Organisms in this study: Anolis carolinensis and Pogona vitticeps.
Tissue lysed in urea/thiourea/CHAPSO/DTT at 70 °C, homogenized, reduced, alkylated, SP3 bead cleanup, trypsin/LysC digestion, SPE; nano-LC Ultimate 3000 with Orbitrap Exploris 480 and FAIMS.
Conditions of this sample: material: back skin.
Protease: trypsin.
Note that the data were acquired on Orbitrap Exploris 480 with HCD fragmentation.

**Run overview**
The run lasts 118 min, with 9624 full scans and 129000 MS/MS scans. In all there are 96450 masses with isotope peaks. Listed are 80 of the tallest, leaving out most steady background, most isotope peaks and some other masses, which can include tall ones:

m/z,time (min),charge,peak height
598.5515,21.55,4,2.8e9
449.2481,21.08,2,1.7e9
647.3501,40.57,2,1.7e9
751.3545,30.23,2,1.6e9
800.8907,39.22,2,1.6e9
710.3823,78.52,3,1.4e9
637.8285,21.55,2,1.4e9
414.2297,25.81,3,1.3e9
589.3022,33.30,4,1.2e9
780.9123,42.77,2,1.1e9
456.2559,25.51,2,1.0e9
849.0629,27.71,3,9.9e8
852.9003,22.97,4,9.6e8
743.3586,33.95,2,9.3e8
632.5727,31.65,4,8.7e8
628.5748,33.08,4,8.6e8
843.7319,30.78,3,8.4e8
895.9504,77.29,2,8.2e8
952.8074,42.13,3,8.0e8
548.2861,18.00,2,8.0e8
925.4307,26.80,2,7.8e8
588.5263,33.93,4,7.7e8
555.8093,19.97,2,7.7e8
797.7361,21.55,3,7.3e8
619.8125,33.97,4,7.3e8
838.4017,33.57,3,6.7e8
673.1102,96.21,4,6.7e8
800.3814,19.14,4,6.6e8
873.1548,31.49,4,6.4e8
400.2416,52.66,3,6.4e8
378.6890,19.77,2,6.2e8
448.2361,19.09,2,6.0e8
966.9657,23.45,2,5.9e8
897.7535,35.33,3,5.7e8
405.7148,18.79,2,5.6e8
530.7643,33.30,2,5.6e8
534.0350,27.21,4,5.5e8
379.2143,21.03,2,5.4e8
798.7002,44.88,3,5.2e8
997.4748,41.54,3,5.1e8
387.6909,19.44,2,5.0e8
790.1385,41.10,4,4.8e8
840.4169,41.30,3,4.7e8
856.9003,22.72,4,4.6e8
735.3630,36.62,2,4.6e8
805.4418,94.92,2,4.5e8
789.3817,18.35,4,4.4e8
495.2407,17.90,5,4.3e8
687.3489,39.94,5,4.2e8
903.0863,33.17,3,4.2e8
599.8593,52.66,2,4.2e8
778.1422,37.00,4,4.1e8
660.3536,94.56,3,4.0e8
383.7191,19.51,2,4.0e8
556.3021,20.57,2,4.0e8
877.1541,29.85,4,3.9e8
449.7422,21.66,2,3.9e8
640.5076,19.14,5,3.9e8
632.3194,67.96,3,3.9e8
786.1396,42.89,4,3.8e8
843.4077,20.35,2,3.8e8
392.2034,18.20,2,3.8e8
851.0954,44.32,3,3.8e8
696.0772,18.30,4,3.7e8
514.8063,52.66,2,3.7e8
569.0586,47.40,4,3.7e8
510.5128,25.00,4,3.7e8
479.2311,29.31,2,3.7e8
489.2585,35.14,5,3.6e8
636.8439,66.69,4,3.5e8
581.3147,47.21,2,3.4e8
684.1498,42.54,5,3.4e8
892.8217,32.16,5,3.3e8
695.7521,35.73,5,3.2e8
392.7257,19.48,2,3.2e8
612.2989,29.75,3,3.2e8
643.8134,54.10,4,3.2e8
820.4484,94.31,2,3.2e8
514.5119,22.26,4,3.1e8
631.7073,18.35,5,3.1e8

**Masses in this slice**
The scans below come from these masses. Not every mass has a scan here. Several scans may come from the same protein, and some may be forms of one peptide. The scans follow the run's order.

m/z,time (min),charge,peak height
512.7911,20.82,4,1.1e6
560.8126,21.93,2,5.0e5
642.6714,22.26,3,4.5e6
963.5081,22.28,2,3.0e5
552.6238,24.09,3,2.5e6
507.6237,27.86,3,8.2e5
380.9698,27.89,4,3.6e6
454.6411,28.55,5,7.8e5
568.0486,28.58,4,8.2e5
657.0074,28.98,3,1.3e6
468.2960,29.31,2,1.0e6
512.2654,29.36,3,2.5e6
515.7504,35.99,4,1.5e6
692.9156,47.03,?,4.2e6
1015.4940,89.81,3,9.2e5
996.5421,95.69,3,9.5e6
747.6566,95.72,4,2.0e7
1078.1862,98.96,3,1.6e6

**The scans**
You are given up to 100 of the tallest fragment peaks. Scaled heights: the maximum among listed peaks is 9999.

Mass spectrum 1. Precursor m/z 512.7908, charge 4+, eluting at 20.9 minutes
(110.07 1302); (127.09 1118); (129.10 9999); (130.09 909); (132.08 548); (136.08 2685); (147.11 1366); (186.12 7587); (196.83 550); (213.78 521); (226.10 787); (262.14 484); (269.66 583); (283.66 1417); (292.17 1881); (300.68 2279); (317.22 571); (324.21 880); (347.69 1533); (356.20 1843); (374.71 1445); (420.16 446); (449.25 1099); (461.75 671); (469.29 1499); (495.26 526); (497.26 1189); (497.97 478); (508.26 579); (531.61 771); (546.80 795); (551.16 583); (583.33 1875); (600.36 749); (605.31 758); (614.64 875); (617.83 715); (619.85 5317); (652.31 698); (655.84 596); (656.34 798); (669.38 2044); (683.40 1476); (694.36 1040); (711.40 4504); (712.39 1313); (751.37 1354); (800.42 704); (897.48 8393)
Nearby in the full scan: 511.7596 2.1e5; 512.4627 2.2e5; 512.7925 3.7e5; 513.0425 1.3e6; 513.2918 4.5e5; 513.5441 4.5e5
ID: IRAQNQVGVGKPSASTHAVK
Confidence: 0.90
Ions assigned: immonium H (110.07); b2-NH3 2+ (127.09); y1-H2O (129.10); y1-NH3 (130.09); y1 (147.11); int. GK (186.12); b5-NH3 2+ (283.66); b5 2+ (292.17); y3 (317.22); b3-NH3 (324.21); b6-NH3 2+ (347.69); b6 2+ (356.20); y9 2+ (449.25); b4 (469.29); b5 (583.33); y13 2+ (619.85); y14 2+ (669.38); a6 (683.40); b6-NH3 (694.36); b6 (711.40); y9 (897.48)

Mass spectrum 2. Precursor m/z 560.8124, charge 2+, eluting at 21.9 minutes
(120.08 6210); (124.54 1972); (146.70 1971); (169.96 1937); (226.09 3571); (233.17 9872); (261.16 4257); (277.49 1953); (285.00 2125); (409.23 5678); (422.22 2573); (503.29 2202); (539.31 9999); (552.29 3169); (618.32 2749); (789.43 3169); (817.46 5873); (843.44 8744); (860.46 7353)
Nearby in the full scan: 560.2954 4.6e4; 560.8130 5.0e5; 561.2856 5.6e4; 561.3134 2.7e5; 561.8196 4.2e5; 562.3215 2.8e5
ID: FIAK[Carbamyl]DKEAR
Confidence: 0.90
Ions assigned: immonium F (120.08); a2 (233.17); b2 (261.16); y7-NH3 2+ (422.22); b4 (503.29); precursor-NH3 2+ (552.29); b5 (618.32); y6 (789.43); y7-NH3 (843.44); y7 (860.46)

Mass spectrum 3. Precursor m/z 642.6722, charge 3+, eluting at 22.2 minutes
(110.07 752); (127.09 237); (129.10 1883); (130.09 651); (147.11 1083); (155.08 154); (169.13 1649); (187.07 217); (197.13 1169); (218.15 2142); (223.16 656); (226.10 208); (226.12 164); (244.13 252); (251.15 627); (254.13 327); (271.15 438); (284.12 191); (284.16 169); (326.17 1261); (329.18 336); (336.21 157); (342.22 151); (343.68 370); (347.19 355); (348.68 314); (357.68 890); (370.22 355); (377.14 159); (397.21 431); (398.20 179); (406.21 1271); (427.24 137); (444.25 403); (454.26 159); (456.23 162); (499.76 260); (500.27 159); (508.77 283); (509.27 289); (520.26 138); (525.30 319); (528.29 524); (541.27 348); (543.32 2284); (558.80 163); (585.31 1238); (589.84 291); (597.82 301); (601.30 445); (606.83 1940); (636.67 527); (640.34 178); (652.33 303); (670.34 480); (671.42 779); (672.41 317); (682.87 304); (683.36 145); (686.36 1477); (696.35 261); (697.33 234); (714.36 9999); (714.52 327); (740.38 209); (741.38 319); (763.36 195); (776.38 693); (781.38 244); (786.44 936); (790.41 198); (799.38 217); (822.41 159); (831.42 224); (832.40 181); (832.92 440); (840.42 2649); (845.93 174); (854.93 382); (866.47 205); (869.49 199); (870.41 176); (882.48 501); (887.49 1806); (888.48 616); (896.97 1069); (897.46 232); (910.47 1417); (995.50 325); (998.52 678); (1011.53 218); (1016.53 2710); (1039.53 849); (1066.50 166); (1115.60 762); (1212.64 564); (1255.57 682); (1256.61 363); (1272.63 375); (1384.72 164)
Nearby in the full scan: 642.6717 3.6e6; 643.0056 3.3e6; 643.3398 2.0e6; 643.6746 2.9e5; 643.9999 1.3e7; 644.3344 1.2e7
ID: NRVGTGEPVETDKPVEAK
Confidence: 0.99
Ions assigned: y1-H2O (129.10); y1-NH3 (130.09); y1 (147.11); int. PV-CO (169.13); int. GE (187.07); int. PV (197.13); y2 (218.15); int. DK (244.13); b2-NH3 (254.13); b2 (271.15); int. GEP (284.12); b6-H2O 2+ (284.16); int. EPV (326.17); y3-H2O (329.18); y6 2+ (336.21); a3 (342.22); y3 (347.19); b7-H2O 2+ (348.68); b7 2+ (357.68); b3 (370.22); b8-H2O 2+ (397.21); b8 2+ (406.21); b4 (427.24); y8 2+ (444.25); y9-H2O 2+ (499.76); y9 2+ (508.77); y9 2+ iso1 (509.27); b10 2+ (520.26); y5-H2O (525.30); b5 (528.29); y5 (543.32); b6 (585.31); y11-H2O 2+ (597.82); y11 2+ (606.83); precursor-H2O 3+ (636.67); int. PVETDK (670.34); y6 (671.42); a7 (686.36); b7-H2O (696.35); b7-NH3 (697.33); b7 (714.36); y14-H2O 2+ (741.38); y7 (786.44); b15 2+ (790.41); b16-H2O 2+ (845.93); b16 2+ (854.93); y8-H2O (869.49); a9 (882.48); y8 (887.49); y17-H2O 2+ (897.46); b9 (910.47); y9-H2O (998.52); y9 (1016.53); b10 (1039.53); y10 (1115.60); y11 (1212.64); b12 (1255.57)

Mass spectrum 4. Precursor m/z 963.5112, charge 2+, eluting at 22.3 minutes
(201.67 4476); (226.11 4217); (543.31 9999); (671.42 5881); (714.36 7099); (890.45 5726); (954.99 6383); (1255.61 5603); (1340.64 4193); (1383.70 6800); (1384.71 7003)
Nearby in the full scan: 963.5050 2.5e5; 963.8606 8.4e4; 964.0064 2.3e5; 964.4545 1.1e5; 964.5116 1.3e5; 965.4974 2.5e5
Same neutral mass as scan 3, at another charge and at about the same time. The peaks in common include scan 3's b7, y5 and y6.
ID: NRVGTGEPVETDKPVEAK
Confidence: 0.60
Next best: anything else (prob. 0.40)
Ions assigned: y5 (543.31); y6 (671.42); b7 (714.36); b17 2+ (890.45); precursor-NH3 2+ (954.99); b12 (1255.61); b13 (1383.70); b13 iso1 (1384.71)

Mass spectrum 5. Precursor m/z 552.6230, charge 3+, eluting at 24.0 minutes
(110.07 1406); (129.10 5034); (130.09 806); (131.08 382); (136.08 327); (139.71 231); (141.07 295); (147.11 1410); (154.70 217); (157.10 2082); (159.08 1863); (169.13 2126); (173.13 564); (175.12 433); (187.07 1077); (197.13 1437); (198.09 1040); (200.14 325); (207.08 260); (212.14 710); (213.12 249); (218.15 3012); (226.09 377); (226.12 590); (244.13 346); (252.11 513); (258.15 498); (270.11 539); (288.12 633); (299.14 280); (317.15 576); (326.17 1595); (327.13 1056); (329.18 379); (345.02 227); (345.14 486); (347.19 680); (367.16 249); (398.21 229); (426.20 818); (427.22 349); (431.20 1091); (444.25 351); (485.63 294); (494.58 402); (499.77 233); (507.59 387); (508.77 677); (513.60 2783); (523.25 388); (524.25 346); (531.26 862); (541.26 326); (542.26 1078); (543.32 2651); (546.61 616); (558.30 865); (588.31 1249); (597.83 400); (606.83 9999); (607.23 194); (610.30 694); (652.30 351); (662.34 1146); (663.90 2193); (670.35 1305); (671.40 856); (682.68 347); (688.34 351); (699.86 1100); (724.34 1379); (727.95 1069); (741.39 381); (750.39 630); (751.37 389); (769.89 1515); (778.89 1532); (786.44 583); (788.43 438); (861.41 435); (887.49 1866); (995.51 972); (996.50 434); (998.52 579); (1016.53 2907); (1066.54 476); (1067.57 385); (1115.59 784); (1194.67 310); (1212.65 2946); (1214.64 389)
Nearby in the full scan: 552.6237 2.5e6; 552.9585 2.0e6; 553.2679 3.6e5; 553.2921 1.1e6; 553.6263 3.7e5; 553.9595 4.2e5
Relative to scan 3, this peptide measures about 270.15 Da lighter. Shared peaks include scan 3's y7, y8, y8 2+, y9, y9 2+, y10, y11 and y11 2+. Moved by the same mass: scan 3's b5 to 258.15 (b3 here).
ID: VGTGEPVETDKPVEAK
Confidence: 0.99
Ions assigned: a2 (129.10); y1-NH3 (130.09); int. GT-CO (131.08); int. GT-H2O (141.07); y1 (147.11); b2 (157.10); int. GT (159.08); int. PV-CO (169.13); int. GE (187.07); int. PV (197.13); y2-H2O (200.14); y2 (218.15); int. DK (244.13); b3 (258.15); int. TGE-H2O (270.11); int. TGE (288.12); int. EPV (326.17); y3-H2O (329.18); int. GTGE (345.14); y3 (347.19); b5-H2O (426.20); int. PVET (427.22); y8 2+ (444.25); y9-H2O 2+ (499.77); y9 2+ (508.77); b6-H2O (523.25); b6 (541.26); y5 (543.32); precursor-H2O 3+ (546.61); y10 2+ (558.30); y11-H2O 2+ (597.83); y11 2+ (606.83); y12-H2O 2+ (662.34); y6 (671.40); y13 2+ (699.86); y14-H2O 2+ (741.39); y14 2+ (750.39); b8-H2O (751.37); y15-H2O 2+ (769.89); y15 2+ (778.89); y7 (786.44); y8 (887.49); y9-H2O (998.52); y9 (1016.53); y10 (1115.59); y11 (1212.65)

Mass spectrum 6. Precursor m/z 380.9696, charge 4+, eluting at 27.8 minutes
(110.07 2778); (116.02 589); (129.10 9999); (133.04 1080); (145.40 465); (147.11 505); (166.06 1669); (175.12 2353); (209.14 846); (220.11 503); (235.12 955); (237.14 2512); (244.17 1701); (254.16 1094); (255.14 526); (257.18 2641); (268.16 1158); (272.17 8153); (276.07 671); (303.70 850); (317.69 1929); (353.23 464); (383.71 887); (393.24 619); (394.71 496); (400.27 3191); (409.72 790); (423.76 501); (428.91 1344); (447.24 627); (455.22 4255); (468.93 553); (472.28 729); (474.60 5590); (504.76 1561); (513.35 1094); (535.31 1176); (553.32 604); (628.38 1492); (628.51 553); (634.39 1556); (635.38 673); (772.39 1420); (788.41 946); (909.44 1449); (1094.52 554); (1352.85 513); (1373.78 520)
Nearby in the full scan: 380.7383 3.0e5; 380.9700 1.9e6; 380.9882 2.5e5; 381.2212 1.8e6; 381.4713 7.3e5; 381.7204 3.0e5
ID: VHRLQVC[Carbamidomethyl]DIKPR
Confidence: 0.99
Ions assigned: immonium H (110.07); immonium C(cam) (133.04); y1 (175.12); a2 (209.14); b2 (237.14); y2-H2O (254.16); y2-NH3 (255.14); y4 2+ (257.18); y2 (272.17); int. C[Carbamidomethyl]D (276.07); b5 2+ (317.69); y6 2+ (394.71); y3 (400.27); y10 3+ (428.91); b7 2+ (447.24); y11 3+ (474.60); b8 2+ (504.76); y4 (513.35); int. HRLQ (535.31); y5 (628.38); b5 (634.39); y6 (788.41)

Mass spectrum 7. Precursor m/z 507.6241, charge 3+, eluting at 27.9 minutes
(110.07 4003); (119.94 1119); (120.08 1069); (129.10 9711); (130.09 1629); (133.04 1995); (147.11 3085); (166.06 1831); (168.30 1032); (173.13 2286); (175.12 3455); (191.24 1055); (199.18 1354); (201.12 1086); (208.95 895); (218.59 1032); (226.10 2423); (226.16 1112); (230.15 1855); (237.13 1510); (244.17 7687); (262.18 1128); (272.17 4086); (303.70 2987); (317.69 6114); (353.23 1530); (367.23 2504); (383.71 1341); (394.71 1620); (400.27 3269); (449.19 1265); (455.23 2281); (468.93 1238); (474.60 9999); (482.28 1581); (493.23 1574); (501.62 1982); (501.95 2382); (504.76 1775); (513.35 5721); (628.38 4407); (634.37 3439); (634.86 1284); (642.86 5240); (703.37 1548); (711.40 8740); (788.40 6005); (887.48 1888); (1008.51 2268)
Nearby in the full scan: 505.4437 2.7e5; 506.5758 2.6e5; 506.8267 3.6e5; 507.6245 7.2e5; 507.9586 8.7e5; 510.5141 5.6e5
Same neutral mass as scan 6, in a different charge state and at about the same time. The peaks in common include scan 6's y1, y2, y3, y4, y5, y6, y6 2+ and y11 3+.
ID: VHRLQVC[Carbamidomethyl]DIKPR
Confidence: 0.99
Ions assigned: immonium H (110.07); immonium C(cam) (133.04); y1 (175.12); int. KP (226.16); b2 (237.13); y2 (272.17); b5 2+ (317.69); b6 2+ (367.23); y6 2+ (394.71); y3 (400.27); y11 3+ (474.60); precursor-H2O 3+ (501.62); precursor-NH3 3+ (501.95); b8 2+ (504.76); y4 (513.35); y5 (628.38); b5 (634.37); y10 2+ (642.86); y11 2+ (711.40); y6 (788.40); y7 (887.48); b8 (1008.51)

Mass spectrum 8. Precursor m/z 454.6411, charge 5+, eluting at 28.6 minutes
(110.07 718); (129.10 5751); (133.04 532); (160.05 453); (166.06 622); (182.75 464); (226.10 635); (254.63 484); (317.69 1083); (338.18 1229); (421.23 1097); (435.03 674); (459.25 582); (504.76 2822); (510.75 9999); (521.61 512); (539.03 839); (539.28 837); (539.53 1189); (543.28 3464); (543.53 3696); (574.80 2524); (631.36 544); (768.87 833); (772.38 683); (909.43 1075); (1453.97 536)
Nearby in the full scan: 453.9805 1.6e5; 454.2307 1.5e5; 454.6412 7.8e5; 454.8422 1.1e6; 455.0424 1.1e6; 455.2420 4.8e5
Compared with scan 7, this peptide measures about 748.32 Da heavier. Recurring here: scan 7's b5 2+ and b8 2+. Shifted by that mass, divided by the ion's charge: scan 7's y6 2+ to 768.87 (y12 2+ here).
ID: VHRLQVC[Carbamidomethyl]DIKPRDQGEYR
Confidence: 0.90
Ions assigned: immonium H (110.07); immonium C(cam) (133.04); b5 2+ (317.69); y2 (338.18); y10 3+ (421.23); b8 2+ (504.76); y8 2+ (510.75); y9 2+ (574.80); y12 2+ (768.87)

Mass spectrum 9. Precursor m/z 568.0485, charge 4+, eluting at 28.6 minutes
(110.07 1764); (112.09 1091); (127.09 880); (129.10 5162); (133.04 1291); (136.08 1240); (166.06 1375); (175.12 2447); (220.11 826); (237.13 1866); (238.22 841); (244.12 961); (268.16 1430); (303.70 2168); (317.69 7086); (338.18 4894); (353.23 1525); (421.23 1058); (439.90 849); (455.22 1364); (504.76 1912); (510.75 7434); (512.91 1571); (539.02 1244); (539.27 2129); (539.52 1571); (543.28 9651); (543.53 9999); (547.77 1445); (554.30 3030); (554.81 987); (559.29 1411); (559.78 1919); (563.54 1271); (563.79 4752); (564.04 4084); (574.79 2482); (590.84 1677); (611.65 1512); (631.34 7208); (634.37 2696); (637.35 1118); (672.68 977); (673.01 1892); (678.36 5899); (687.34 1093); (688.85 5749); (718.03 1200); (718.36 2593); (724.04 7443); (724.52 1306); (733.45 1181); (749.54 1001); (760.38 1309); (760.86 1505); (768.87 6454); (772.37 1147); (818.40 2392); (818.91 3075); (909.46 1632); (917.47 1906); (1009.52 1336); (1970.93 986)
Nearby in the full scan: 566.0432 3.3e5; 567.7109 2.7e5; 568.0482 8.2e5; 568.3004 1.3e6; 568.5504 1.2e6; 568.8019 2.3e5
The same neutral mass as scan 8, at another charge and at about the same time. The peaks in common include that scan's b5 2+, b8 2+, y2, y8 2+, y9 2+, y10 3+ and y12 2+.
ID: VHRLQVC[Carbamidomethyl]DIKPRDQGEYR
Confidence: 0.99
Ions assigned: immonium H (110.07); immonium R-NH3 (112.09); immonium C(cam) (133.04); immonium Y (136.08); y1 (175.12); b2 (237.13); b5 2+ (317.69); y2 (338.18); y10 3+ (421.23); b8 2+ (504.76); y8 2+ (510.75); y12 3+ (512.91); y17 4+ (543.28); y17 4+ iso1 (543.53); precursor-H2O 4+ (563.54); precursor-NH3 4+ (563.79); y9 2+ (574.79); y10 2+ (631.34); b5 (634.37); y16 3+ (678.36); y11 2+ (688.85); y17 3+ (724.04); b6 (733.45); y12 2+ (768.87); y13 2+ (818.40); y13 2+ iso1 (818.91)

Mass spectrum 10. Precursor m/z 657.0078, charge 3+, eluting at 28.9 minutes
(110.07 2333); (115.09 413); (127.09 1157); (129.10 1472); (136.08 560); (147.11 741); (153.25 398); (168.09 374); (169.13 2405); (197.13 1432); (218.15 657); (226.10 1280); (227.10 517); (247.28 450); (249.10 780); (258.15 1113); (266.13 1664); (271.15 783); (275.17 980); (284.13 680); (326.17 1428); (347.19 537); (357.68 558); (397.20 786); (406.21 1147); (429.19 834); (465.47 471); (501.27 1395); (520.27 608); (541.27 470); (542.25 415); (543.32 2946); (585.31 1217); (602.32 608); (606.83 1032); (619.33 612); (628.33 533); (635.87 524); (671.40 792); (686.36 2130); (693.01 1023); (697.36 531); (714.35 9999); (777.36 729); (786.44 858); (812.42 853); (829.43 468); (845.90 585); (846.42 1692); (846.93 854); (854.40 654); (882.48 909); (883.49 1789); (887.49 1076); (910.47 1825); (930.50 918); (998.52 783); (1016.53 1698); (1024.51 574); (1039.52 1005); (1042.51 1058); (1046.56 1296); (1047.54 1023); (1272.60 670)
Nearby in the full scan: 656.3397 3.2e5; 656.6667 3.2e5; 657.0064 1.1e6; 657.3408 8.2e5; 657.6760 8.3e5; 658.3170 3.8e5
Against scan 3, this peptide measures about 43.01 Da heavier. The peaks in common include that scan's b7 2+, b8 2+, b9, b10, y1, y2, y3 and y5. Shifted by that mass, divided by the ion's charge: that scan's y7 to 829.43, y8 to 930.50, y11 2+ to 628.33.
ID: NRVGTGEPVETDK[Carbamyl]PVEAK
Confidence: 0.85
Next best: anything else (prob. 0.15)
Ions assigned: y1-H2O (129.10); b2 2+ (136.08); y1 (147.11); y2 (218.15); int. VGT (258.15); b2 (271.15); int. GEP (284.13); int. EPV (326.17); y3 (347.19); b7 2+ (357.68); b8-H2O 2+ (397.20); b8 2+ (406.21); y5 (543.32); b6 (585.31); y11-H2O 2+ (619.33); y11 2+ (628.33); a7 (686.36); b7 (714.35); y7-NH3 (812.42); y7 (829.43); a9 (882.48); b9 (910.47); y8 (930.50); b10 (1039.52); y9-NH3 (1042.51)

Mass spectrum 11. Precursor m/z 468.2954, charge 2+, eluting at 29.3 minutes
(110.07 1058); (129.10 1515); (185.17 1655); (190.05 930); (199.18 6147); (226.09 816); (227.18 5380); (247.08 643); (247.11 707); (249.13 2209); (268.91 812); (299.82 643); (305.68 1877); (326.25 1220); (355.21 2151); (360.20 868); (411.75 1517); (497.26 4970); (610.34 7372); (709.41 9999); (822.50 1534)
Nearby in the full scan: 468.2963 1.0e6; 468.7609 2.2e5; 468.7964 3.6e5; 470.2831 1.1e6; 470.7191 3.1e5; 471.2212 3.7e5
ID: ILVIHNAR
Confidence: 0.99
Ions assigned: immonium H (110.07); a2 (199.18); b2 (227.18); y4 2+ (249.13); y5 2+ (305.68); b3 (326.25); y6 2+ (355.21); y3 (360.20); y7 2+ (411.75); y4 (497.26); y5 (610.34); y6 (709.41); y7 (822.50)

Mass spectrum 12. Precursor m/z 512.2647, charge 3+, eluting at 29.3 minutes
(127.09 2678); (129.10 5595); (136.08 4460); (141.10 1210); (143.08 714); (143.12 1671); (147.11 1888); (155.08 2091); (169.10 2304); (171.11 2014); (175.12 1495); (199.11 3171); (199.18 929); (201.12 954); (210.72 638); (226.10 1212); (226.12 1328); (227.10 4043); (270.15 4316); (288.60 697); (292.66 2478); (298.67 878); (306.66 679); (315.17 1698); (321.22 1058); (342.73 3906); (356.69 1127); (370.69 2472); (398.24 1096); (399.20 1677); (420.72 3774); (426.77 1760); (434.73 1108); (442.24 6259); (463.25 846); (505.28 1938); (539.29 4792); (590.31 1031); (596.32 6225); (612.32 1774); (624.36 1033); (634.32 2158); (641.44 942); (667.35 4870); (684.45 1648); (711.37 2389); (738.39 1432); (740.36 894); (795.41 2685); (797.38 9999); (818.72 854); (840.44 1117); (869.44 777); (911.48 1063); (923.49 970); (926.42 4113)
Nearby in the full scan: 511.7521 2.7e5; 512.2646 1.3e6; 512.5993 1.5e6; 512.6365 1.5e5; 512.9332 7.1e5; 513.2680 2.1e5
ID: KYQFEKDGNLHR
Confidence: 0.45
Next best: anything else (prob. 0.55)
Ions assigned: immonium Y (136.08); y1 (175.12); y4 2+ (270.15); y5 2+ (298.67); y4 (539.29); y5 (596.32); b10 2+ (612.32); y6 (711.37)

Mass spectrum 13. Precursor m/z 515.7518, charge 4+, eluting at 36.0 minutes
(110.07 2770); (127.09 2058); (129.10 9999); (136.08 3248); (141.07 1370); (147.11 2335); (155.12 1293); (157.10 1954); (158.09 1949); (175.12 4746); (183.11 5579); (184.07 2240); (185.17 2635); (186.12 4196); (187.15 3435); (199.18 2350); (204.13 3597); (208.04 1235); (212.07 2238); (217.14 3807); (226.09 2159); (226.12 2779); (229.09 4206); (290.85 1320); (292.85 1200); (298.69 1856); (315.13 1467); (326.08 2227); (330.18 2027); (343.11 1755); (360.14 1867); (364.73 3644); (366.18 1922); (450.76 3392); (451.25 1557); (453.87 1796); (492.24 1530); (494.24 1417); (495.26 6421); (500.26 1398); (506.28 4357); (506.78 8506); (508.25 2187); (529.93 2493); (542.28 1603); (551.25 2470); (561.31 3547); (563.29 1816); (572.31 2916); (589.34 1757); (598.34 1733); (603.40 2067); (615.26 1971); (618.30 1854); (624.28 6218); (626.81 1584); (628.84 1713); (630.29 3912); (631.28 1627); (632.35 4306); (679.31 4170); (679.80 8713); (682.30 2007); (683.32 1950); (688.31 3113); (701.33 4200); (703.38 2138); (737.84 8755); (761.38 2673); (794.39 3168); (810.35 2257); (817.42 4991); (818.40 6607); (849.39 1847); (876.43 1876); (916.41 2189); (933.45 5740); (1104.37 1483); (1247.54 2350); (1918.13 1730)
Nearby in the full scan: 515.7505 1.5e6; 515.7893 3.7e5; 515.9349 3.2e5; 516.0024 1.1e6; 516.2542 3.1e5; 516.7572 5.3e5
ID: NNMIIVQGDKHQMMSEGK
Confidence: 0.99
Ions assigned: immonium H (110.07); y1-H2O (129.10); y1 (147.11); y2-H2O (186.12); y2 (204.13); b2-NH3 (212.07); b2 (229.09); b3-NH3 (343.11); b3 (360.14); y13 3+ (492.24); y14 3+ (529.93); y5 (551.25); y11-H2O 2+ (615.26); y11 2+ (624.28); y12-H2O 2+ (679.31); y12-NH3 2+ (679.80); y6 (682.30); y12 2+ (688.31); y13 2+ (737.84); y14 2+ (794.39); y7 (810.35); y11 (1247.54)

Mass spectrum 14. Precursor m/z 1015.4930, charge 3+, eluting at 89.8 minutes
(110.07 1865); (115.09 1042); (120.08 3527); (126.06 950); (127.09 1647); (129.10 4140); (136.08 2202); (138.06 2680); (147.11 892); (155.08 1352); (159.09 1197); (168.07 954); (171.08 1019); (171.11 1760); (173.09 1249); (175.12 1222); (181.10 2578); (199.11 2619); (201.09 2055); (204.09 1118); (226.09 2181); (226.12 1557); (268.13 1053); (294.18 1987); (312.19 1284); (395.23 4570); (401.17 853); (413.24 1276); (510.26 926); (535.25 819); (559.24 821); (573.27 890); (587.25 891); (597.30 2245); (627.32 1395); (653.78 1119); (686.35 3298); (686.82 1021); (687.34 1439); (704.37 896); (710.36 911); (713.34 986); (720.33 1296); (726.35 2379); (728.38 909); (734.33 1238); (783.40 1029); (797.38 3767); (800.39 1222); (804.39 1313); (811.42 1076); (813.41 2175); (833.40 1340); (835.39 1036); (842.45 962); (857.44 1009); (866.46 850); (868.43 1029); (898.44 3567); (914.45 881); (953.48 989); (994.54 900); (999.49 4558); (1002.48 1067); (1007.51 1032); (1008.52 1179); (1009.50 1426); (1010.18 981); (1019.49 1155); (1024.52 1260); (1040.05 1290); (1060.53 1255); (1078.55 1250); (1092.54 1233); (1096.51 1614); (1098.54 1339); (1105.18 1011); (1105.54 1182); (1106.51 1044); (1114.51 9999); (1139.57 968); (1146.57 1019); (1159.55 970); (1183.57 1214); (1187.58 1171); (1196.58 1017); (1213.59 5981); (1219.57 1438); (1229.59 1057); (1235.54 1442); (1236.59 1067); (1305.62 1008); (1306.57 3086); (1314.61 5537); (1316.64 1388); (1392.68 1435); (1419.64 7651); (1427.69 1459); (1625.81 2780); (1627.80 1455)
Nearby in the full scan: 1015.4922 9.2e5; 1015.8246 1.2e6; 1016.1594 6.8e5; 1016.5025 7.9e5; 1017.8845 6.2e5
ID: AEAEWFKEDEALPTLTVDTTAESSTFR
Confidence: 0.99
Ions assigned: immonium F (120.08); immonium W (159.09); int. PT-CO (171.11); a2 (173.09); y1 (175.12); int. PT-H2O (181.10); int. PT (199.11); b2 (201.09); int. LPT-H2O (294.18); int. LPT (312.19); b4 (401.17); int. PTLT (413.24); y4 (510.26); b5 (587.25); y5 (597.30); b11 2+ (653.78); y6 (726.35); b6 (734.33); y7 (797.38); b14-H2O 2+ (800.39); y15-H2O 2+ (804.39); y15 2+ (813.41); y8 (898.44); y9 (999.49); precursor-H2O 3+ (1009.50); y10-H2O (1096.51); y10 (1114.51); y11 (1213.59); y22 2+ (1229.59); b10 (1235.54); b11 (1306.57); y12 (1314.61); b12 (1419.64); y13 (1427.69); y15 (1625.81)

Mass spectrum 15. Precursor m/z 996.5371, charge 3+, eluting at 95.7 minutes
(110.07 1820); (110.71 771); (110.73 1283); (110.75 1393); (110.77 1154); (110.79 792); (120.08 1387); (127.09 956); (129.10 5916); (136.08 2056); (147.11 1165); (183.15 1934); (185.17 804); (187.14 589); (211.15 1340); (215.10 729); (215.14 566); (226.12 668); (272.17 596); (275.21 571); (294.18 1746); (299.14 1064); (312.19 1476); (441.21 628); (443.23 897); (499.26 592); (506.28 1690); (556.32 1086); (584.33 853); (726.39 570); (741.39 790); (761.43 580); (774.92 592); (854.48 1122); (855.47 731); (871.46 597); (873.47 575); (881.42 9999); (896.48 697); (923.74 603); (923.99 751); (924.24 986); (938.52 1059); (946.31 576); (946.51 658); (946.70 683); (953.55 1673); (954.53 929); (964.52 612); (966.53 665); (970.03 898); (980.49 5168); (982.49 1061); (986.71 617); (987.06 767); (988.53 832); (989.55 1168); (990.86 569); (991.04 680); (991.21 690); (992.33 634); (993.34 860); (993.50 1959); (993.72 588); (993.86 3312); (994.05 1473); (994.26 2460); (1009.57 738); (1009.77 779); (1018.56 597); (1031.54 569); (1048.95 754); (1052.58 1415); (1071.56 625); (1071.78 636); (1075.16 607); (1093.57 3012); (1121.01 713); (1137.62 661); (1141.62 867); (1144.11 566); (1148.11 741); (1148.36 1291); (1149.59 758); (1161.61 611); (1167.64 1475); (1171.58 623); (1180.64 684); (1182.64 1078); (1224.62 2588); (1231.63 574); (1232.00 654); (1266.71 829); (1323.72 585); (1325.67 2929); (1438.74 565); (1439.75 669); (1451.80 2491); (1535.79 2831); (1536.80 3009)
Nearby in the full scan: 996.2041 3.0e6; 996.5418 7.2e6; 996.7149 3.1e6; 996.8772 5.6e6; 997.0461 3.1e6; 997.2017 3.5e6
ID: IKAADQNLVVDVGQPLTMIVPYDAYPR as its M+1 isotope
Confidence: 0.99
Ions assigned: immonium Y (136.08); y2 (272.17); int. PLT-H2O (294.18); int. PLT (312.19); y7 2+ (441.21); int. PLTM (443.23); y4 (506.28); int. PLTMI (556.32); b11 2+ (584.33); b14 2+ (726.39); b7 (741.39); b15 2+ (774.92); b8 (854.48); b17-NH3 2+ (873.47); y7 (881.42); b18-H2O 2+ (938.52); b9 (953.55); y8 (980.49); y9 (1093.57); b11 (1167.64); y21 2+ (1180.64); y10 (1224.62); b12 (1266.71); b13 (1323.72); y11 (1325.67); y12 (1438.74); y12 iso1 (1439.75); b14 (1451.80); y13 (1535.79); y13 iso1 (1536.80)

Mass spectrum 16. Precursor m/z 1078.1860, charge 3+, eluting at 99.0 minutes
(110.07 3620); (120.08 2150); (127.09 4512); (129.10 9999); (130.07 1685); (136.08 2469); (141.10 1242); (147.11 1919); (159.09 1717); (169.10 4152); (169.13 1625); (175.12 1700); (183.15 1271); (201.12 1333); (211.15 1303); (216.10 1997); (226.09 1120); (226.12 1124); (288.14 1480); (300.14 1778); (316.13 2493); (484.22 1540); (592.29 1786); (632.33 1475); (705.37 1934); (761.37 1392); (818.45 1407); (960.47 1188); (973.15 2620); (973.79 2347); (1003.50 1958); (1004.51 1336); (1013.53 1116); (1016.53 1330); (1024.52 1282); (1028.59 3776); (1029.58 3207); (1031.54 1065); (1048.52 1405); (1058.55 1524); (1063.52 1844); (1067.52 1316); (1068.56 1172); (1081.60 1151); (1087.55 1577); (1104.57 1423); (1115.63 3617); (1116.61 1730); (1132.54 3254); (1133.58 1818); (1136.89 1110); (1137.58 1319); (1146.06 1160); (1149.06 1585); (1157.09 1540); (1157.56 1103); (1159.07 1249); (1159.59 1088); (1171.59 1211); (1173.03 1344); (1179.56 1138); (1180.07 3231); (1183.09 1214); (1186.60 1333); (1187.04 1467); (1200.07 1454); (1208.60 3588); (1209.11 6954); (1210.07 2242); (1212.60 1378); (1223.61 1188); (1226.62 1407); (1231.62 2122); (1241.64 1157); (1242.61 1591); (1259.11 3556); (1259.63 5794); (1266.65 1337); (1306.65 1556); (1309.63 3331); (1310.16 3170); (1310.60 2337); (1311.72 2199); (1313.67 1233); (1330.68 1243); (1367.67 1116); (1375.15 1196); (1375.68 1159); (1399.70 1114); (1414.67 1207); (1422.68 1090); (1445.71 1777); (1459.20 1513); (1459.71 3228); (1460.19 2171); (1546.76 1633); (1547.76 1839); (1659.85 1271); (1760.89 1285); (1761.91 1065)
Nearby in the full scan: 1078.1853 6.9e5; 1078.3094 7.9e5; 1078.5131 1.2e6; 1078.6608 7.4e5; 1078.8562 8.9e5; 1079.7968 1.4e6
ID: WEPAMTTGPDDLSATLTDVVENKEYFFR
Confidence: 0.99
Ions assigned: immonium F (120.08); immonium Y (136.08); immonium W (159.09); y1 (175.12); a2 (288.14); int. PAM (300.14); b2 (316.13); b4 (484.22); y4 (632.33); y5 (761.37); y7 (1003.50); y17 2+ (1016.53); y8 (1132.54); y20 2+ (1180.07); y21-NH3 2+ (1200.07); y21 2+ (1208.60); y21 2+ iso1 (1209.11); y9 (1231.62); y22 2+ (1259.11); y23 2+ (1309.63); y10-NH3 (1313.67); y10 (1330.68); y24 2+ (1375.15); y11 (1445.71); y26 2+ (1459.20); y26 2+ iso1 (1459.71); y12 (1546.76); y12 iso1 (1547.76); y13 (1659.85); y14 (1760.89)

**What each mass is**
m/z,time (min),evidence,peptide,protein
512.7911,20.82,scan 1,IRAQNQVGVGKPSASTHAVK,TTN
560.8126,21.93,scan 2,FIAK[Carbamyl]DKEAR,TTN
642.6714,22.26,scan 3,NRVGTGEPVETDKPVEAK,TTN
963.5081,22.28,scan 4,NRVGTGEPVETDKPVEAK (uncertain),"TTN, if the peptide is right"
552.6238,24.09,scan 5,VGTGEPVETDKPVEAK,TTN
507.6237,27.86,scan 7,VHRLQVC[Carbamidomethyl]DIKPR,TTN
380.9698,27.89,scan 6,VHRLQVC[Carbamidomethyl]DIKPR,TTN
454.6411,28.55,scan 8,VHRLQVC[Carbamidomethyl]DIKPRDQGEYR,TTN
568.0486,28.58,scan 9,VHRLQVC[Carbamidomethyl]DIKPRDQGEYR,TTN
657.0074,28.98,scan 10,NRVGTGEPVETDK[Carbamyl]PVEAK,TTN
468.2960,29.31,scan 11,ILVIHNAR,TTN
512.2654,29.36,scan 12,KYQFEKDGNLHR (only a guess),"TTN, if the peptide is right"
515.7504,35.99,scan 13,NNMIIVQGDKHQMMSEGK,TTN
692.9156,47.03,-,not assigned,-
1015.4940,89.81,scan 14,AEAEWFKEDEALPTLTVDTTAESSTFR,TTN
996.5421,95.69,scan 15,IKAADQNLVVDVGQPLTMIVPYDAYPR as its M+1 isotope,TTN
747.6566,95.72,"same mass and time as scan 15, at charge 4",IKAADQNLVVDVGQPLTMIVPYDAYPR as its M+1 isotope,TTN
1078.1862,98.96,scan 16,WEPAMTTGPDDLSATLTDVVENKEYFFR,TTN

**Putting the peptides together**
- Scans 1, 2, 3, 5, 6, 7, 8, 9, 10, 11, 13, 14, 15 and 16: 11 peptides of Titin (TTN, A0ABM5EUM0). These scans cover residues 14590-14597, 15019-15063, 15074-15127, 15240-15257 and 15309-15356 of its 35318 residues. Scans 4 and 12 may belong here too.